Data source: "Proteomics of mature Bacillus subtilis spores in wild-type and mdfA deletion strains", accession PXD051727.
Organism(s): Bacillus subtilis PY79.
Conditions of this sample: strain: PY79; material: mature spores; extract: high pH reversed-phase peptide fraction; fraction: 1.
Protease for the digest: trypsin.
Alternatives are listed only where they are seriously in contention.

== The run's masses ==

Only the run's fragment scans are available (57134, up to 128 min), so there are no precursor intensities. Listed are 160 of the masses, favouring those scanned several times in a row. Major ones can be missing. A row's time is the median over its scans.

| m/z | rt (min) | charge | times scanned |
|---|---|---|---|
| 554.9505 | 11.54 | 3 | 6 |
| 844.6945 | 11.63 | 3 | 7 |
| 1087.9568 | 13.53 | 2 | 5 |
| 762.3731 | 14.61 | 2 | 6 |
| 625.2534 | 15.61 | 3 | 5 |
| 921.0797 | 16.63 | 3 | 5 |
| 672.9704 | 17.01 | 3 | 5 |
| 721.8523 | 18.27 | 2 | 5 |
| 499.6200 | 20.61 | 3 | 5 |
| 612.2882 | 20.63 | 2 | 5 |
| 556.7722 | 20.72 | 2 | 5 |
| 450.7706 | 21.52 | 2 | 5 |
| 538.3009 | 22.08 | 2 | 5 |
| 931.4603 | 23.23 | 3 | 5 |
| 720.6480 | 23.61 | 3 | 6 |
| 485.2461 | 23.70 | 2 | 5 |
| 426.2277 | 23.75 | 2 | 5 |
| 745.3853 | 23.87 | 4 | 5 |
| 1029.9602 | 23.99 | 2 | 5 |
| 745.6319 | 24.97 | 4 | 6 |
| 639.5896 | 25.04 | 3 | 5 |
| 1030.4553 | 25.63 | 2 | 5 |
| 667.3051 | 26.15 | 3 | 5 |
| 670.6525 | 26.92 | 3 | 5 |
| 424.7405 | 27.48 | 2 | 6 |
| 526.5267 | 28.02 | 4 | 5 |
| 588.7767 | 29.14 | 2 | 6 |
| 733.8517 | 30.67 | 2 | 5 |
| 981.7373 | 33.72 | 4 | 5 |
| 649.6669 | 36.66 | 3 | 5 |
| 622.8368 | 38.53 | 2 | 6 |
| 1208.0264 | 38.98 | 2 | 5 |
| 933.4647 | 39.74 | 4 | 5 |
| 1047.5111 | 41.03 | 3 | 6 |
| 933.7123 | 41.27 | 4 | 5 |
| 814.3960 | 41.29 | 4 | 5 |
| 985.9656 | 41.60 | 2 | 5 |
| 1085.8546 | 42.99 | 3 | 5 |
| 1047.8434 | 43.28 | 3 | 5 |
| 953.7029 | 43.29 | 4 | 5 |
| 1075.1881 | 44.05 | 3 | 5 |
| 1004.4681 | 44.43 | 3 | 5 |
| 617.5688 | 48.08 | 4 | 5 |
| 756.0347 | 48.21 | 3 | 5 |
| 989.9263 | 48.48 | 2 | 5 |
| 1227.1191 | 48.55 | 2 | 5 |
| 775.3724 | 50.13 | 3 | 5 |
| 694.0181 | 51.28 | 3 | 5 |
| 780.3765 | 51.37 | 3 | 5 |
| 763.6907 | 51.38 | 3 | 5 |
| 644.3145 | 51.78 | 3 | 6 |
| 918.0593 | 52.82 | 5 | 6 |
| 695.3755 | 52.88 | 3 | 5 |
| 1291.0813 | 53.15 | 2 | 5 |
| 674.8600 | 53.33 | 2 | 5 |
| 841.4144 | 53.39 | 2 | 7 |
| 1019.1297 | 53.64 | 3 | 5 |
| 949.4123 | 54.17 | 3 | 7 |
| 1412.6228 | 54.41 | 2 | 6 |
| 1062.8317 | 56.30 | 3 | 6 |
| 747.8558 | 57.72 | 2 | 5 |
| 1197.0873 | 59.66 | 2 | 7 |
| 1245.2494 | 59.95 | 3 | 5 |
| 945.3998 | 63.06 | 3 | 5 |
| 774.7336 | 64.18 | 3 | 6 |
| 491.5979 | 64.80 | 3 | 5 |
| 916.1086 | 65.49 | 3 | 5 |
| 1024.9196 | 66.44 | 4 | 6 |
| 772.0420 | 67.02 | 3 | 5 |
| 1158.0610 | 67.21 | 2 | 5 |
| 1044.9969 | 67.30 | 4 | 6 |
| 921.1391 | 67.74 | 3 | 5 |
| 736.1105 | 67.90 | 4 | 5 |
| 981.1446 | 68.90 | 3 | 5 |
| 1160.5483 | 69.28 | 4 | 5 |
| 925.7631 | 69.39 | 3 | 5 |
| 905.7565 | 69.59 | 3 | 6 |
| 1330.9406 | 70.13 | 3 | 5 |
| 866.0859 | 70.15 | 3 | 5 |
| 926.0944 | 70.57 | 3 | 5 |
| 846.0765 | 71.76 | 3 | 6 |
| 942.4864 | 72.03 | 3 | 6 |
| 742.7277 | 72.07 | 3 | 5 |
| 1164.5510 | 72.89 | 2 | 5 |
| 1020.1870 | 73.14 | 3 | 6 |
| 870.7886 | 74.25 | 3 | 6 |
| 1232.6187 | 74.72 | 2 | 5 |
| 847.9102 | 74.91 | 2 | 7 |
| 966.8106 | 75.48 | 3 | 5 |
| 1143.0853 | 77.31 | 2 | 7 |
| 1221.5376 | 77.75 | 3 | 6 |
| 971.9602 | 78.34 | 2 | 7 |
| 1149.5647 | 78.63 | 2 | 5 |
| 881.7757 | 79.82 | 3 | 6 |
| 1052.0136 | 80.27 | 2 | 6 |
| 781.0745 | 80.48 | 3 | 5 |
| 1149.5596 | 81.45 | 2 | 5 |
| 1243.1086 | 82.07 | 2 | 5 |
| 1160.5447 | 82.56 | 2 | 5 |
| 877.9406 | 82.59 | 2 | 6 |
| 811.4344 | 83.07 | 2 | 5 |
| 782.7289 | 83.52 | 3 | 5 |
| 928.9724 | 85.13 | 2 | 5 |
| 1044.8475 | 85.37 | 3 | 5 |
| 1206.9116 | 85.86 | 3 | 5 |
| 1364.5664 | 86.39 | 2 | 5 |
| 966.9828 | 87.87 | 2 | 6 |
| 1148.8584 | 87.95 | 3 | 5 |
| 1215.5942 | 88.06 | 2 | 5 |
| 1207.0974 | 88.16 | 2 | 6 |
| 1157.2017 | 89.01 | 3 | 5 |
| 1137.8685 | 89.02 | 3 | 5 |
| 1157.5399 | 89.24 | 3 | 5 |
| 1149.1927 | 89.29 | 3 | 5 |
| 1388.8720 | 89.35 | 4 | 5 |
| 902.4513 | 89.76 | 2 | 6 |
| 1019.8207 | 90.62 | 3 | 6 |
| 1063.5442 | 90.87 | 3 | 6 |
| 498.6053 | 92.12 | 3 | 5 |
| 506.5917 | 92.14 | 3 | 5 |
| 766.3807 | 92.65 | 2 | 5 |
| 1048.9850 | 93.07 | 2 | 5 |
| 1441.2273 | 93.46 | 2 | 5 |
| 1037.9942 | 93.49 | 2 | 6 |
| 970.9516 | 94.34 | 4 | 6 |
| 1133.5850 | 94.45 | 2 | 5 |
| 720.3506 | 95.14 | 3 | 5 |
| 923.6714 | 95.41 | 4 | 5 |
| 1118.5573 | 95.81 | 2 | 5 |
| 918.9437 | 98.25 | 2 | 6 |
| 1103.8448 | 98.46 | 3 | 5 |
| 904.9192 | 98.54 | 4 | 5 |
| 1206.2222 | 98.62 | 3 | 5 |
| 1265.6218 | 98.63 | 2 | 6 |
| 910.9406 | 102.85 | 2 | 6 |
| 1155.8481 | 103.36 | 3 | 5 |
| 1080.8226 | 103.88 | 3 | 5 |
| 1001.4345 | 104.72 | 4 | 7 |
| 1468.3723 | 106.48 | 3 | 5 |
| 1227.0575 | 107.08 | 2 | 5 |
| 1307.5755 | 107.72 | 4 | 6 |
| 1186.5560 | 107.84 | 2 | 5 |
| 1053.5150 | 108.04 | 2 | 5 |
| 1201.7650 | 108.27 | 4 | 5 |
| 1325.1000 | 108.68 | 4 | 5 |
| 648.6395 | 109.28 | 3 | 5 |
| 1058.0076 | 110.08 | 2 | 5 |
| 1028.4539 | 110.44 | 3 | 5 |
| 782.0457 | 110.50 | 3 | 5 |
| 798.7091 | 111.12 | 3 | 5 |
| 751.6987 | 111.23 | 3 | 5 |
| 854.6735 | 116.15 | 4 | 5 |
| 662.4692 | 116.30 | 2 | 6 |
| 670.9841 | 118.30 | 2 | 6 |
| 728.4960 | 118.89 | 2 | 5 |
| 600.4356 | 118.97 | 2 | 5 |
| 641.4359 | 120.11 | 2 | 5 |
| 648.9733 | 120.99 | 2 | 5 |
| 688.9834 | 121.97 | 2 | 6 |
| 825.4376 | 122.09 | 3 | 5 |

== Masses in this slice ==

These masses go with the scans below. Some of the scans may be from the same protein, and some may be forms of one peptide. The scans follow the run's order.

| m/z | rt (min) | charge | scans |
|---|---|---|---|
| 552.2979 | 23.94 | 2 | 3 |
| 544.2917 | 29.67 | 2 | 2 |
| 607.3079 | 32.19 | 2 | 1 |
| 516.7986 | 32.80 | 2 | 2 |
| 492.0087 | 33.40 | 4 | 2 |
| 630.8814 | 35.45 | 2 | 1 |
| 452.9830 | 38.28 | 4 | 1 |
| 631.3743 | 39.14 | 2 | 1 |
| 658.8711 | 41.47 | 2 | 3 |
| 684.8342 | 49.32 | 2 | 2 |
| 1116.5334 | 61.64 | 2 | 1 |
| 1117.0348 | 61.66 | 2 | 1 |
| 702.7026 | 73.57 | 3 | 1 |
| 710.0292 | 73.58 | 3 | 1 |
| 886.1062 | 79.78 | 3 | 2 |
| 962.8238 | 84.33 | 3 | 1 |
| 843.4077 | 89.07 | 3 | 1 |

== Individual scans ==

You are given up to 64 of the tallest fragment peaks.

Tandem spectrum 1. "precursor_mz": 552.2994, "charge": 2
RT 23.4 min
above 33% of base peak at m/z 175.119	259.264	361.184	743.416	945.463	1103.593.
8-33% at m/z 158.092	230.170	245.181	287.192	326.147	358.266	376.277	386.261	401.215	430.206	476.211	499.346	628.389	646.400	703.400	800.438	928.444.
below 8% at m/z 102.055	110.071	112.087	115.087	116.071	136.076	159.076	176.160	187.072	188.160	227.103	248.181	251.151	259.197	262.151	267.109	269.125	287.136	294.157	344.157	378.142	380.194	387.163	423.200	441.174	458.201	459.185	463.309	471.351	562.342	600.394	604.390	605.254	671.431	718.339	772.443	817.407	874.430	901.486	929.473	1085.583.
Annotated peaks:
- y1, 175.119
- y3, 361.184
- y4, 476.211
- y5, 605.254
- y6, 718.339
- y7, 817.407
- b1, 287.192
- b2, 386.261
- b3, 499.346
- b4, 628.389
- b5, 743.416
- b6, 800.438
- b7, 929.473
- y1-NH3, 158.092
- y2-NH3, 287.136
- y3-NH3, 344.157
- y4-H2O, 458.201
- y4-NH3, 459.185
- a1, 259.197
- a2, 358.266
- a3, 471.351
- a4, 600.394
- a6, 772.443
- a7, 901.486
- parent, 1103.593
- int GE-CO, 159.076
- int GE, 187.072
- imm E, 102.055
- imm R-NH3, 112.087
- tag ion, 230.170
Proposed peptide: (+229.16)-GVLEN(+0.98)GER (very strong, 99%)
From: Isoleucine--tRNA ligase (ileS, Q45477)

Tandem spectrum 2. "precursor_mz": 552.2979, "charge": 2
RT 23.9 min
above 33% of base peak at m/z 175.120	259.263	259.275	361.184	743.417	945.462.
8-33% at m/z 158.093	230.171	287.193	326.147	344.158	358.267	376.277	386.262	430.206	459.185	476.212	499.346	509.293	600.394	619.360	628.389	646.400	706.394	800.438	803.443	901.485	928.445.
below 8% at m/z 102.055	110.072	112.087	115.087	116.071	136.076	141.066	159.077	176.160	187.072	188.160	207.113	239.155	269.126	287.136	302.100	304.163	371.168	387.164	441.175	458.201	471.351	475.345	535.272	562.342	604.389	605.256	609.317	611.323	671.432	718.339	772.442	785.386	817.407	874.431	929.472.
The same precursor as scan 1. The peaks in common include that scan's b5, b6, y1, y3, y4, y5, y6 and y7.
Annotated peaks:
- y1, 175.120
- y2, 304.163
- y3, 361.184
- y4, 476.212
- y5, 605.256
- y6, 718.339
- y7, 817.407
- b1, 287.193
- b2, 386.262
- b3, 499.346
- b4, 628.389
- b5, 743.417
- b6, 800.438
- y1-NH3, 158.093
- y2-NH3, 287.136
- y3-NH3, 344.158
- y4-H2O, 458.201
- y4-NH3, 459.185
- a2, 358.267
- a3, 471.351
- a4, 600.394
- a6, 772.442
- int GE-CO, 159.077
- int GE, 187.072
- int EN(+0.98)G, 302.100
- imm E, 102.055
- imm R-NH3, 112.087
- tag ion, 230.171
Proposed peptide: (+229.16)-GVLEN(+0.98)GER (very strong, 99%)
From: Isoleucine--tRNA ligase (ileS, Q45477)

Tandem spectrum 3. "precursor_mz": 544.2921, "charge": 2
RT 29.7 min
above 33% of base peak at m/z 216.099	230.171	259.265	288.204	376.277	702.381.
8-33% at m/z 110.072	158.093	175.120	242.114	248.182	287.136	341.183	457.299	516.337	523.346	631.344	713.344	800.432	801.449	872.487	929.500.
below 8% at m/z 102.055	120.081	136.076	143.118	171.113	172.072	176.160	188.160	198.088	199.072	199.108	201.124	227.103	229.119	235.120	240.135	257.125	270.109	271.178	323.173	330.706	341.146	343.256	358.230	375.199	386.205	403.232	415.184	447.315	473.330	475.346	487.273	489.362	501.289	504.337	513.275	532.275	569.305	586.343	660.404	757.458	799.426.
Annotated peaks:
- y1, 175.120
- y2, 288.204
- y3, 403.232
- y4, 532.275
- y5, 631.344
- y6, 702.381
- y7, 801.449
- y8, 872.487
- b2, 216.099
- b3, 287.136
- b4, 386.205
- y1-NH3, 158.093
- y2-NH3, 271.178
- b2-H2O, 198.088
- b2-NH3, 199.072
- b3-NH3, 270.109
- int AV-CO, 143.118
- int AV, 171.113
- int VE-CO, 201.124
- int VE, 229.119
- int AVED, 415.184
- imm E, 102.055
Proposed peptide: TNAVAVEDLR (very strong, 99%)
From: Isoleucine--tRNA ligase (ileS, Q45477)

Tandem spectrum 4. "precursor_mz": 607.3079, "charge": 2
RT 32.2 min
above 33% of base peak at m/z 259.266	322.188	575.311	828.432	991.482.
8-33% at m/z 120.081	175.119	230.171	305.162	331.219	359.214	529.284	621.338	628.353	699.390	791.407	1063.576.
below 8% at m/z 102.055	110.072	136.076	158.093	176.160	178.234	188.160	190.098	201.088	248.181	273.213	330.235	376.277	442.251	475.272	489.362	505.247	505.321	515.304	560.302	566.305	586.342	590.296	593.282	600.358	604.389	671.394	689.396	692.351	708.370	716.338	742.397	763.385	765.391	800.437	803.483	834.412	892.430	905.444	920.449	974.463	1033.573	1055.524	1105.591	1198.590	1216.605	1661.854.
Annotated peaks:
- y1, 175.119
- y2, 322.188
- y5, 621.338
- y6, 708.370
- b1, 359.214
- b3, 593.282
- b4, 692.351
- b5, 763.385
- b6, 892.430
- y1-NH3, 158.093
- y2-NH3, 305.162
- y4-NH3, 505.247
- y7-CH4SO, 791.407
- b2-CH4SO, 442.251
- b3-CH4SO, 529.284
- b4-CH4SO, 628.353
- b5-CH4SO, 699.390
- b6-CH4SO, 828.432
- a1, 331.219
- parent-CH4SO++, 575.311
- imm E, 102.055
- imm F, 120.081
- tag ion, 230.171
Proposed peptide: (+229.16)-EM(+15.99)SVAEFR (very strong, 99%)
From: Isoleucine--tRNA ligase (ileS, Q45477)

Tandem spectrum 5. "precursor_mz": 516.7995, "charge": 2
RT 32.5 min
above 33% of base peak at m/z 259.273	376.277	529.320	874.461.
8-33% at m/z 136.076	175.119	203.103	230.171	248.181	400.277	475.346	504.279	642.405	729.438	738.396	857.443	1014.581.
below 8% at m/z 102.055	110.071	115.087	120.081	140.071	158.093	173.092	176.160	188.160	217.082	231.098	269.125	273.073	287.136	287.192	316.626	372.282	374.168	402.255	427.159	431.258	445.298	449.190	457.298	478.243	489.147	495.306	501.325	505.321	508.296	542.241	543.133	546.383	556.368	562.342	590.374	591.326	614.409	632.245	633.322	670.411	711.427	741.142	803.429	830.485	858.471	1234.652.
Annotated peaks:
- y1, 175.119
- y4, 504.279
- y5, 633.322
- b1, 287.192
- b2, 400.277
- b3, 529.320
- b4, 642.405
- b5, 729.438
- y1-NH3, 158.093
- y2-NH3, 287.136
- y3-NH3, 374.168
- b5-H2O, 711.427
- a2, 372.282
- a3, 501.325
- a4, 614.409
- imm E, 102.055
- tag ion, 230.171
Proposed peptide: (+229.16)-GIEISER (very strong, 99%)
From: PhoH-like protein (phoH, P46343)

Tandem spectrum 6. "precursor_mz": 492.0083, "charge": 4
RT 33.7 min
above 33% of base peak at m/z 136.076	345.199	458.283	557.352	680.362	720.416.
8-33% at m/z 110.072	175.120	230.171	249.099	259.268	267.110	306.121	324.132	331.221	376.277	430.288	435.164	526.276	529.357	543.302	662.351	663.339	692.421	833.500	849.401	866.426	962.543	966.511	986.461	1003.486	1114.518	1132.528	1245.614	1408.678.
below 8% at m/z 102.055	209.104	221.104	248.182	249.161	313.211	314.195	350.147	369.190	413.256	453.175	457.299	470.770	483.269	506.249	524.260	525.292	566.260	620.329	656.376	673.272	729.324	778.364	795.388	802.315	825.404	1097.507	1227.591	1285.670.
Annotated peaks:
- y1, 175.120
- y2, 331.221
- y4, 543.302
- y5, 680.362
- y6, 795.388
- y7, 866.426
- y8, 1003.486
- y9, 1132.528
- y10, 1245.614
- y11, 1408.678
- b1, 345.199
- b2, 458.283
- b3, 557.352
- b4, 720.416
- b5, 833.500
- b6, 962.543
- b9, 1285.670
- y2-H2O, 313.211
- y2-NH3, 314.195
- y4-H2O, 525.292
- y4-NH3, 526.276
- y5-H2O, 662.351
- y5-NH3, 663.339
- y6-NH3, 778.364
- y7-NH3, 849.401
- y8-NH3, 986.461
- y9-H2O, 1114.518
- a2, 430.288
- a3, 529.357
- a4, 692.421
- int HA, 209.104
- int EH-H2O, 249.099
- int EH, 267.110
- int HAD, 324.132
- int DHP, 350.147
- int PDR, 369.190
- int EHAD, 453.175
- int HPDR, 506.249
- imm E, 102.055
- imm H, 110.072
- imm Y, 136.076
- tag ion, 230.171
Proposed peptide: (+229.16)-DIVYIEHADHPDRR (very strong, 99%)
From: Isoleucine--tRNA ligase (ileS, Q45477)

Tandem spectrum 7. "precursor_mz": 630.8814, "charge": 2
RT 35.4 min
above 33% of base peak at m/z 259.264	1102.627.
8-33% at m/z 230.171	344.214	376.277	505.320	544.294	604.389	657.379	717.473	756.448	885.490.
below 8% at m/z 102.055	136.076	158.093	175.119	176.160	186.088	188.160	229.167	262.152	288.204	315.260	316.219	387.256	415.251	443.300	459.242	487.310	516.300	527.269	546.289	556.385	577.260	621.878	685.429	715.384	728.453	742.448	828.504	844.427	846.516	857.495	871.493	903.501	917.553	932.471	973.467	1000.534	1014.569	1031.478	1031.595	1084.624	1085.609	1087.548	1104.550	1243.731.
Annotated peaks:
- y1, 376.277
- y2, 505.320
- y3, 604.389
- y4, 717.473
- y5, 846.516
- y6, 917.553
- b1, 344.214
- b2, 415.251
- b3, 544.294
- b4, 657.379
- b5, 756.448
- b6, 885.490
- y2-H2O, 487.310
- y5-H2O, 828.504
- b3-NH3, 527.269
- a1, 316.219
- a2, 387.256
- a3, 516.300
- a5, 728.453
- a6, 857.495
- parent-H2O++, 621.878
- imm E, 102.055
- tag ion, 230.171
Proposed peptide: (+229.16)-NAEIVEK(+229.16) (very strong, 99%)
From: Isoleucine--tRNA ligase (ileS, Q45477)

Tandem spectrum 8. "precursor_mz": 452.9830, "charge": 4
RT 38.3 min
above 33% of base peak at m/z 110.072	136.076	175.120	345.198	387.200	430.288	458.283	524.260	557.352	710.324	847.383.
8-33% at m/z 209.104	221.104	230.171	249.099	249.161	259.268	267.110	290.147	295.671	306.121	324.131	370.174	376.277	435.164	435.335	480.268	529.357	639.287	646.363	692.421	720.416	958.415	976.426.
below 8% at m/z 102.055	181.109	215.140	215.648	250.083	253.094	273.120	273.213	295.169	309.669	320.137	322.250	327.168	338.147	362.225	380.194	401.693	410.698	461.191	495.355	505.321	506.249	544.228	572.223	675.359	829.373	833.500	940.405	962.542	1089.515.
Against scan 6, this peptide measures about 156.10 Da lighter. Recurring here: that scan's b1, b2, b3, b4, b5, b6 and y1. Shifted by that mass: that scan's y4 to 387.200 (y3 here), y5 to 524.260 (y4 here), y6 to 639.287 (y5 here), y7 to 710.324 (y6 here), y8 to 847.383 (y7 here).
Annotated peaks:
- y1, 175.120
- y2, 290.147
- y3, 387.200
- y4, 524.260
- y5, 639.287
- y6, 710.324
- y7, 847.383
- y8, 976.426
- y9, 1089.515
- b1, 345.198
- b2, 458.283
- b3, 557.352
- b4, 720.416
- b5, 833.500
- b6, 962.542
- y2-NH3, 273.120
- y3-NH3, 370.174
- y4-H2O, 506.249
- y7-H2O, 829.373
- y8-H2O, 958.415
- a2, 430.288
- a3, 529.357
- a4, 692.421
- int HA-CO, 181.109
- int HA, 209.104
- int EH-H2O, 249.099
- int DH, 253.094
- int EH, 267.110
- int EHA-H2O, 320.137
- int HAD, 324.131
- int EHA, 338.147
- int IEH, 380.194
- int HADH, 461.191
- imm E, 102.055
- imm H, 110.072
- imm Y, 136.076
- tag ion, 230.171
Proposed peptide: (+229.16)-DIVYIEHADHPDR (very strong, 99%)
From: Isoleucine--tRNA ligase (ileS, Q45477)

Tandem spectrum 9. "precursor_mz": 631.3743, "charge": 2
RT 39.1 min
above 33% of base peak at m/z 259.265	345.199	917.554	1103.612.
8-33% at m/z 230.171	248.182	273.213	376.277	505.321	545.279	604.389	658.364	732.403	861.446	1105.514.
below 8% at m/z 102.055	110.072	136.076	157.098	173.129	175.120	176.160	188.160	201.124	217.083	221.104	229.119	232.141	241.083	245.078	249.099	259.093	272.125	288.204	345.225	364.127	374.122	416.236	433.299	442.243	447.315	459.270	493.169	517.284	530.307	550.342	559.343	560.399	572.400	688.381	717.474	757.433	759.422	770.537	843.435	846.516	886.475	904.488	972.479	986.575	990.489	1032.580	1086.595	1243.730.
Compared with scan 7, the neutral mass is about 0.99 Da heavier. Recurring here: that scan's y1, y2, y3, y4, y5 and y6. Moved by the same mass: scan 7's b1 to 345.199, b2 to 416.236, b3 to 545.279, b4 to 658.364, b5 to 757.433.
Annotated peaks:
- y1, 376.277
- y2, 505.321
- y3, 604.389
- y4, 717.474
- y5, 846.516
- y6, 917.554
- b1, 345.199
- b2, 416.236
- b3, 545.279
- b4, 658.364
- b5, 757.433
- b6, 886.475
- a3, 517.284
- imm E, 102.055
- tag ion, 230.171
Proposed peptide: (+229.16)-N(+0.98)AEIVEK(+229.16) (very strong, 99%)
From: Isoleucine--tRNA ligase (ileS, Q45477)

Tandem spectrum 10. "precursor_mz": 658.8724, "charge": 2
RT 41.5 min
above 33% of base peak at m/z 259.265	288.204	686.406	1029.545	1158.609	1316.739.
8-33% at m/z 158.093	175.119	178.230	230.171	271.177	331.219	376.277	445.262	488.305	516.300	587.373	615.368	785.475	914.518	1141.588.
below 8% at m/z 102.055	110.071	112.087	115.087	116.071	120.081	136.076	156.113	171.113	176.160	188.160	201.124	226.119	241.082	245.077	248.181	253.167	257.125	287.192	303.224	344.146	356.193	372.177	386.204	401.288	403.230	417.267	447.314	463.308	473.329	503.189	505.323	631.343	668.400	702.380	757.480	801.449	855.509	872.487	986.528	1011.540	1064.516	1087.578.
Relative to scan 3, this peptide measures about 229.16 Da heavier. Recurring here: that scan's y1, y2, y3, y5, y6, y7 and y8. Moved by the same mass: scan 3's b2 to 445.262, b3 to 516.300, b4 to 615.368.
Annotated peaks:
- y1, 175.119
- y2, 288.204
- y3, 403.230
- y5, 631.343
- y6, 702.380
- y7, 801.449
- y8, 872.487
- y9, 986.528
- b1, 331.219
- b2, 445.262
- b3, 516.300
- b4, 615.368
- b5, 686.406
- b6, 785.475
- b7, 914.518
- b8, 1029.545
- y1-NH3, 158.093
- y2-NH3, 271.177
- y3-NH3, 386.204
- b5-H2O, 668.400
- b8-H2O, 1011.540
- a1, 303.224
- a2, 417.267
- a3, 488.305
- a4, 587.373
- a6, 757.480
- parent, 1316.739
- int AV, 171.113
- int ED, 245.077
- int VED, 344.146
- int NAVA, 356.193
- imm E, 102.055
- imm R-NH3, 112.087
- tag ion, 230.171
Proposed peptide: (+229.16)-TNAVAVEDLR (very strong, 99%)
From: Isoleucine--tRNA ligase (ileS, Q45477)

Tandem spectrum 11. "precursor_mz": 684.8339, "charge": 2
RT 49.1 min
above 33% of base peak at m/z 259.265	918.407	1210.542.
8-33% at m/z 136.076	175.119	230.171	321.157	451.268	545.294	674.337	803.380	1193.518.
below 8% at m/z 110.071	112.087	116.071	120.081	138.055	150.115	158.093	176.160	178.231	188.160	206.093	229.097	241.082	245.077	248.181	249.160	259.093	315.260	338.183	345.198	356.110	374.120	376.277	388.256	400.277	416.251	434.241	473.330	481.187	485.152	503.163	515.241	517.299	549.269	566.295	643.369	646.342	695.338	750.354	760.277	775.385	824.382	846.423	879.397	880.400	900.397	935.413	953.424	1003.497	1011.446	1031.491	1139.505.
Annotated peaks:
- y1, 175.119
- y2, 338.183
- y3, 451.268
- y4, 566.295
- y5, 695.338
- y6, 824.382
- y7, 953.424
- b1, 416.251
- b2, 545.294
- b3, 674.337
- b4, 803.380
- b5, 918.407
- b6, 1031.491
- y1-NH3, 158.093
- y2-NH3, 321.157
- y3-NH3, 434.241
- y4-NH3, 549.269
- y7-H2O, 935.413
- b5-H2O, 900.397
- a1, 388.256
- a2, 517.299
- a3, 646.342
- a4, 775.385
- a6, 1003.497
- int EE-H2O, 241.082
- int ED, 245.077
- int EE, 259.093
- int EED-H2O, 356.110
- int EED, 374.120
- int EEED, 503.163
- imm R-NH3, 112.087
- imm Y, 136.076
- tag ion, 230.171
Proposed peptide: (+229.16)-WEEEDIYR (very strong, 99%)
From: Isoleucine--tRNA ligase (ileS, Q45477)

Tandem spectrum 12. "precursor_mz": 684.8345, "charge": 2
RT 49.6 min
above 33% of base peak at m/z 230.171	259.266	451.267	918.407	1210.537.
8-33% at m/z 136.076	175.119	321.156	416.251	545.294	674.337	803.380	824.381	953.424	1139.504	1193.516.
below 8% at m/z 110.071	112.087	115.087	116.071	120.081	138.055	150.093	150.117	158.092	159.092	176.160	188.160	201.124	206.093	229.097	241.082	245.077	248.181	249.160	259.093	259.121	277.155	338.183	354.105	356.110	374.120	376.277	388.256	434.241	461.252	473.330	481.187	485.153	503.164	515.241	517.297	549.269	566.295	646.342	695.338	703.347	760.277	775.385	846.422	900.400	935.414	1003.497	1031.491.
Same precursor as scan 11. Shared peaks include scan 11's b6, y1, y2, y3, y4, y5, y6 and y7.
Annotated peaks:
- y1, 175.119
- y2, 338.183
- y3, 451.267
- y4, 566.295
- y5, 695.338
- y6, 824.381
- y7, 953.424
- b1, 416.251
- b2, 545.294
- b3, 674.337
- b4, 803.380
- b5, 918.407
- b6, 1031.491
- y1-NH3, 158.092
- y2-NH3, 321.156
- y3-NH3, 434.241
- y4-NH3, 549.269
- y7-H2O, 935.414
- b5-H2O, 900.400
- a1, 388.256
- a2, 517.297
- a3, 646.342
- a4, 775.385
- a6, 1003.497
- int EE-H2O, 241.082
- int ED, 245.077
- int IY-CO, 249.160
- int EE, 259.093
- int IY, 277.155
- int EED-H2O, 356.110
- int EED, 374.120
- int EEED, 503.164
- imm R-NH3, 112.087
- imm Y, 136.076
- imm W, 159.092
- tag ion, 230.171
Proposed peptide: (+229.16)-WEEEDIYR (very strong, 99%)
From: Isoleucine--tRNA ligase (ileS, Q45477)

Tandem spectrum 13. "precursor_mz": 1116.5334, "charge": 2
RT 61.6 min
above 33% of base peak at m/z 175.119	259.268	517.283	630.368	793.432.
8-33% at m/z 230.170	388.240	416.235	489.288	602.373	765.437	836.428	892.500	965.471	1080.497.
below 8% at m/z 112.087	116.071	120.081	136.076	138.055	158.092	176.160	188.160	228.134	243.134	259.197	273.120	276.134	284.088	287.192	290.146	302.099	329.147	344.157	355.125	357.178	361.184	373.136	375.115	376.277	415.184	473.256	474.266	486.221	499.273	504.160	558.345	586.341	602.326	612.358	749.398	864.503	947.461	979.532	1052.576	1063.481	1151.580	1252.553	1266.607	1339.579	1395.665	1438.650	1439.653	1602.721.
Annotated peaks:
- y1, 175.119
- y2, 290.146
- y3, 361.184
- y4, 474.266
- y5, 602.326
- y6, 749.398
- y7, 836.428
- y8, 965.471
- y9, 1080.497
- y11, 1252.553
- y12, 1339.579
- y13, 1438.650
- b1, 287.192
- b2, 416.235
- b3, 517.283
- b4, 630.368
- b5, 793.432
- b6, 892.500
- b7, 979.532
- b9, 1151.580
- b10, 1266.607
- y1-NH3, 158.092
- y2-NH3, 273.120
- y3-NH3, 344.157
- y8-H2O, 947.461
- y9-NH3, 1063.481
- b3-H2O, 499.273
- b4-H2O, 612.358
- a1, 259.197
- a2, 388.240
- a3, 489.288
- a4, 602.373
- a5, 765.437
- a6, 864.503
- int FQ, 276.134
- int SGDD, 375.115
- imm R-NH3, 112.087
- imm F, 120.081
- imm Y, 136.076
- tag ion, 230.170
- y13 iso1, 1439.653
Proposed peptide: (+229.16)-GETIYVSGDDESFQIADR selected as M+1 (very strong, 99%)
From: PhoH-like protein (phoH, P46343)

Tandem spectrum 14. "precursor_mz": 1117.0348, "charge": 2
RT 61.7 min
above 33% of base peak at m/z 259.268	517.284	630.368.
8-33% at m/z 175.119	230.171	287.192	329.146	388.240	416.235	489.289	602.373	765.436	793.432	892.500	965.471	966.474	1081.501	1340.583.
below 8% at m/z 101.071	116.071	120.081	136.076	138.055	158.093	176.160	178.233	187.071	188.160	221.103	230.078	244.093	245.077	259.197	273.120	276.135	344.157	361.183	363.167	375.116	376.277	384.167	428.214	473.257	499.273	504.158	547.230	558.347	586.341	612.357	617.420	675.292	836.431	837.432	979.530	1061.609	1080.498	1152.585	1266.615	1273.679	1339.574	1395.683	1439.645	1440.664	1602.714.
Annotated peaks:
- y1, 175.119
- y3, 361.183
- y7, 836.431
- y8, 965.471
- y9, 1080.498
- y12, 1339.574
- b1, 287.192
- b2, 416.235
- b3, 517.284
- b4, 630.368
- b5, 793.432
- b6, 892.500
- b7, 979.530
- b10, 1266.615
- y1-NH3, 158.093
- y2-NH3, 273.120
- y3-NH3, 344.157
- b3-H2O, 499.273
- b4-H2O, 612.357
- a1, 259.197
- a2, 388.240
- a3, 489.289
- a4, 602.373
- a5, 765.436
- int AD, 187.071
- int DE, 245.077
- int FQ, 276.135
- int SFQ, 363.167
- int SGDD, 375.116
- int QIAD, 428.214
- imm Q, 101.071
- imm F, 120.081
- imm Y, 136.076
- tag ion, 230.171
- y7 iso1, 837.432
- y8 iso1, 966.474
- y9 iso1, 1081.501
- y12 iso1, 1340.583
Proposed peptide: (+229.16)-GETIYVSGDDESFQIADR selected as M+2 (very strong, 99%)
From: PhoH-like protein (phoH, P46343)

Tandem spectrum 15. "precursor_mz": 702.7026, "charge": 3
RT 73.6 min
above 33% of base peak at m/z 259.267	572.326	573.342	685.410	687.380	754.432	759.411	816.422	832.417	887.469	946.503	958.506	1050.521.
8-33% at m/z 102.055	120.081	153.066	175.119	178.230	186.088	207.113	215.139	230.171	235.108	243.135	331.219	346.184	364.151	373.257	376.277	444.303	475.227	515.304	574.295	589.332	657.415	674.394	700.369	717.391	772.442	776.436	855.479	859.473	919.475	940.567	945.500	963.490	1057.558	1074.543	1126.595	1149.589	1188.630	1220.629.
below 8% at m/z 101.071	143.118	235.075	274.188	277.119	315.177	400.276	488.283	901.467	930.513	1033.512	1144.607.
Annotated peaks:
- y1, 175.119
- y2, 274.188
- y3, 373.257
- y4, 488.283
- y5, 589.332
- y6, 717.391
- y7, 832.417
- y8, 945.500
- y9, 1074.543
- b2, 400.276
- b3, 515.304
- b4, 572.326
- b5, 685.410
- b6, 772.442
- b7, 919.475
- y6-NH3, 700.369
- b6-H2O, 754.432
- b7-CH4SO, 855.479
- b7-H2O, 901.467
- a5, 657.415
- imm Q, 101.071
- imm E, 102.055
- tag ion, 230.171
Proposed peptide: (+229.16)-GIDGISM(+15.99)IELDQTDVVR (very strong, 99%)
From: PhoH-like protein (phoH, P46343)
Probable co-eluting peptide: (+229.16)-TLEEGQAVSFEIVEGNR/3 at m/z 703.03, with y3 346.184, b2 444.303, y4 475.227, b3 573.342, y5 574.295, y6 687.380, b5 759.411, y7 816.422, b6 887.469, b7 958.506, y8 963.490, y9 1050.521, b9 1144.607, y10 1149.589, y11 1220.629

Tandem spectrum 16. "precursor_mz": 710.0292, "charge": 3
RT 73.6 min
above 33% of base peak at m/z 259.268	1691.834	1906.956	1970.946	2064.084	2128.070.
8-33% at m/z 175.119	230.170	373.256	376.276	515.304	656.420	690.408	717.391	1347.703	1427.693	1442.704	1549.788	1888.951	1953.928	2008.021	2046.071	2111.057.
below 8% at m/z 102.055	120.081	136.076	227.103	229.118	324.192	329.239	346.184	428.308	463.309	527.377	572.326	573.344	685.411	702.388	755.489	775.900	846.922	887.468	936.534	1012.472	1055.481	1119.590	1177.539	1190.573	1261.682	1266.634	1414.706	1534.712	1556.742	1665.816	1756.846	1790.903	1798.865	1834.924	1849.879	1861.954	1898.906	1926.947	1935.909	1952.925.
Annotated peaks:
- y1, 175.119
- y3, 373.256
- y6, 717.391
- b3, 515.304
- b4, 572.326
- b5, 685.411
- y14-CH4SO, 1549.788
- b11-CH4SO, 1347.703
- b14-CH4SO, 1691.834
- b15-CH4SO, 1790.903
- parent, 2128.070
- imm E, 102.055
- tag ion, 230.170
Proposed peptide: (+229.16)-GIDGISM(+15.99)IELDQTDVVR, carrying a sodium ion in place of a proton (+21.982 Da) at an undetermined site (weak, 40%)
From: PhoH-like protein (phoH, P46343), if the peptide is right

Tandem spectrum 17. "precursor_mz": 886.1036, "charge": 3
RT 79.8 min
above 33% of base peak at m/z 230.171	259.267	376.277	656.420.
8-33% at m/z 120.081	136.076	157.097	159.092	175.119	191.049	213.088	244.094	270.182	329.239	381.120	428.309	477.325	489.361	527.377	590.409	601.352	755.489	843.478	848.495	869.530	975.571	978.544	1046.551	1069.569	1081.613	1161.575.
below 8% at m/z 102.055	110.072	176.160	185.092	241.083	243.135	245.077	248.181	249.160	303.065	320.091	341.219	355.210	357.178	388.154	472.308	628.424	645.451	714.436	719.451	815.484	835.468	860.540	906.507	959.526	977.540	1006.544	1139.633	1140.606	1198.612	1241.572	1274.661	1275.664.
Annotated peaks:
- y1, 376.277
- y2, 477.325
- y3, 590.409
- y4, 719.451
- y5, 848.495
- y6, 977.540
- y7, 1140.606
- b2, 472.308
- b3, 601.352
- b4, 714.436
- b5, 843.478
- b6, 1006.544
- y6-H2O, 959.526
- a5, 815.484
- a6, 978.544
- int NEL, 357.178
- imm E, 102.055
- imm F, 120.081
- imm Y, 136.076
- tag ion, 230.171
Proposed peptide: K(+229.16)NELEYFESM(+15.99)YEEEITK(+229.16) (very strong, 98%)
From: PhoH-like protein (phoH, P46343)

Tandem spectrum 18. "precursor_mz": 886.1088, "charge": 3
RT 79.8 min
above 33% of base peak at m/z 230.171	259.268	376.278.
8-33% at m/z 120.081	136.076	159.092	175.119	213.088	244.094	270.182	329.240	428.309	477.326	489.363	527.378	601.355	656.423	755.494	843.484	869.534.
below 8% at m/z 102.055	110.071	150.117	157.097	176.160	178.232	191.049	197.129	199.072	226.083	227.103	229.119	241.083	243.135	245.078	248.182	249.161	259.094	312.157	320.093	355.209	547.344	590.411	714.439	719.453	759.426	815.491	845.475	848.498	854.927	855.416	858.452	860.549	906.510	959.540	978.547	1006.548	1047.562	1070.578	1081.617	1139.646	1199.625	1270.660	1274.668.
Same precursor as scan 17 and at about the same time. The peaks in common include scan 17's b4, b5, b6, y1, y2, y3, y4 and y5.
Annotated peaks:
- y1, 376.278
- y2, 477.326
- y3, 590.411
- y4, 719.453
- y5, 848.498
- b3, 601.355
- b4, 714.439
- b5, 843.484
- b6, 1006.548
- y6-H2O, 959.540
- a5, 815.491
- a6, 978.547
- imm E, 102.055
- imm F, 120.081
- imm Y, 136.076
- tag ion, 230.171
Proposed peptide: K(+229.16)NELEYFESM(+15.99)YEEEITK(+229.16) (strong, 95%); (+229.16)-KNELEYFESM(+15.99)YEEEITK(+229.16) (very weak, 5%)
Localization is not certain.
From: PhoH-like protein (phoH, P46343)

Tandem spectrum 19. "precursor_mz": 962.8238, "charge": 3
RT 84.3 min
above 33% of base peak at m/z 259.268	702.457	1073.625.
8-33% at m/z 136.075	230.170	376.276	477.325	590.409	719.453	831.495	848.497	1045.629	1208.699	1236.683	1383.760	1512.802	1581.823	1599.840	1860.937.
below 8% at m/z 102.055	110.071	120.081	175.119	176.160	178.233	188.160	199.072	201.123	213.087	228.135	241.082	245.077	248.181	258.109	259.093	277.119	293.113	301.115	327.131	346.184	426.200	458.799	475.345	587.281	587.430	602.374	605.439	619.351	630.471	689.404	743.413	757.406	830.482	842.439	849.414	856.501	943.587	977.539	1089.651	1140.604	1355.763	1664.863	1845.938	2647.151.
Compared with scan 18, the neutral mass is about 230.15 Da heavier. The peaks in common include that scan's y1, y2, y3, y4 and y5. Shifted by that mass: scan 18's b3 to 831.495, b5 to 1073.625, b6 to 1236.683.
Annotated peaks:
- y1, 376.276
- y2, 477.325
- y3, 590.409
- y4, 719.453
- y5, 848.497
- y6, 977.539
- y7, 1140.604
- b1, 587.430
- b2, 702.457
- b3, 831.495
- b5, 1073.625
- b6, 1236.683
- b7, 1383.760
- b8, 1512.802
- b9, 1599.840
- y5-H2O, 830.482
- b9-H2O, 1581.823
- b11-CH4SO, 1845.938
- a5, 1045.629
- a6, 1208.699
- a7, 1355.763
- int EE-H2O, 241.082
- int N(+0.98)E, 245.077
- int EE, 259.093
- int FE, 277.119
- int EY, 293.113
- imm E, 102.055
- imm F, 120.081
- imm Y, 136.075
- tag ion, 230.170
Proposed peptide: (+229.16)-K(+229.16)N(+0.98)ELEYFESM(+15.99)YEEEITK(+229.16) (very strong, 99%)
From: PhoH-like protein (phoH, P46343)

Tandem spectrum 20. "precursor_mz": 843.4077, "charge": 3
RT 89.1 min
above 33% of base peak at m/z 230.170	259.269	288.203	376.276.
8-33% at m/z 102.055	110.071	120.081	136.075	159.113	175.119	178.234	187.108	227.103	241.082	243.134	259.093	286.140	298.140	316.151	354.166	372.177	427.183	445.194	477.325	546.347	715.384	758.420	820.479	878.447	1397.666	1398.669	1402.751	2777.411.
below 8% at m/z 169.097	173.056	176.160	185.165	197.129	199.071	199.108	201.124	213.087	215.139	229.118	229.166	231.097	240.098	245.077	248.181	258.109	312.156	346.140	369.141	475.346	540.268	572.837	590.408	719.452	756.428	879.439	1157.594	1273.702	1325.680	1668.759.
Against scan 17, the neutral mass is about 128.09 Da lighter. Shared peaks include scan 17's y1, y2, y3 and y4. Shifted by that mass: scan 17's b5 to 715.384 (b4 here), b6 to 878.447 (b5 here).
Annotated peaks:
- y1, 376.276
- y2, 477.325
- y3, 590.408
- y4, 719.452
- b4, 715.384
- b5, 878.447
- imm E, 102.055
- imm F, 120.081
- imm Y, 136.075
- tag ion, 230.170
Proposed peptide: (+229.16)-NELEYFESM(+15.99)YEEEITK(+229.16) (strong, 90%)
From: PhoH-like protein (phoH, P46343)
Probable co-eluting peptide: (+229.16)-EK(+229.16)IEADEELYLIDVREDEEVAEGM(+15.99)IPQAVHIR/5 at m/z 843.44, with y1 175.119, y2 288.203, y7 820.479, b7 1273.702, b8 1402.751, b19 2777.411

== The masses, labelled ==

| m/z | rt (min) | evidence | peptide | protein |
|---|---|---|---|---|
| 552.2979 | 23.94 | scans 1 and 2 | (+229.16)-GVLEN(+0.98)GER | ileS |
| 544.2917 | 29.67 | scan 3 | TNAVAVEDLR | ileS |
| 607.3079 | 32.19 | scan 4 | (+229.16)-EM(+15.99)SVAEFR | ileS |
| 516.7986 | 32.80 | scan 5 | (+229.16)-GIEISER | phoH |
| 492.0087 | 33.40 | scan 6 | (+229.16)-DIVYIEHADHPDRR | ileS |
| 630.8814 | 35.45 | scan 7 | (+229.16)-NAEIVEK(+229.16) | ileS |
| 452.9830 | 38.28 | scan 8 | (+229.16)-DIVYIEHADHPDR | ileS |
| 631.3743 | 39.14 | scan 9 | (+229.16)-N(+0.98)AEIVEK(+229.16) | ileS |
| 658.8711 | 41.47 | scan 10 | (+229.16)-TNAVAVEDLR | ileS |
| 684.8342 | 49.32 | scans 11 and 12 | (+229.16)-WEEEDIYR | ileS |
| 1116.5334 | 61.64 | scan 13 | (+229.16)-GETIYVSGDDESFQIADR selected as M+1 | phoH |
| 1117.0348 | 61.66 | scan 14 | (+229.16)-GETIYVSGDDESFQIADR selected as M+2 | phoH |
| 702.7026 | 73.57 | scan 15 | (+229.16)-GIDGISM(+15.99)IELDQTDVVR | phoH |
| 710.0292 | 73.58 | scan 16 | (+229.16)-GIDGISM(+15.99)IELDQTDVVR, carrying a sodium ion in place of a proton (+21.982 Da) at an undetermined site (only a guess) | phoH, if the peptide is right |
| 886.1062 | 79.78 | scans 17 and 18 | K(+229.16)NELEYFESM(+15.99)YEEEITK(+229.16) | phoH |
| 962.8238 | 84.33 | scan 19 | (+229.16)-K(+229.16)N(+0.98)ELEYFESM(+15.99)YEEEITK(+229.16) | phoH |
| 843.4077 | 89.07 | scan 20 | (+229.16)-NELEYFESM(+15.99)YEEEITK(+229.16) | phoH |

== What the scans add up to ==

- Scans 1, 2, 3, 4, 6, 7, 8, 9, 10, 11 and 12: 7 peptides of Isoleucine--tRNA ligase (ileS, Q45477). These scans cover residues 31-38, 115-122, 220-227, 665-674, 725-738 and 911-917 of its 921 residues.
- Scans 5, 13, 14, 15, 17, 18, 19 and 20: 5 peptides of PhoH-like protein (phoH, P46343). These scans cover residues 44-61, 73-79, 90-106 and 288-304 of its 319 residues. Scan 16 may belong here too.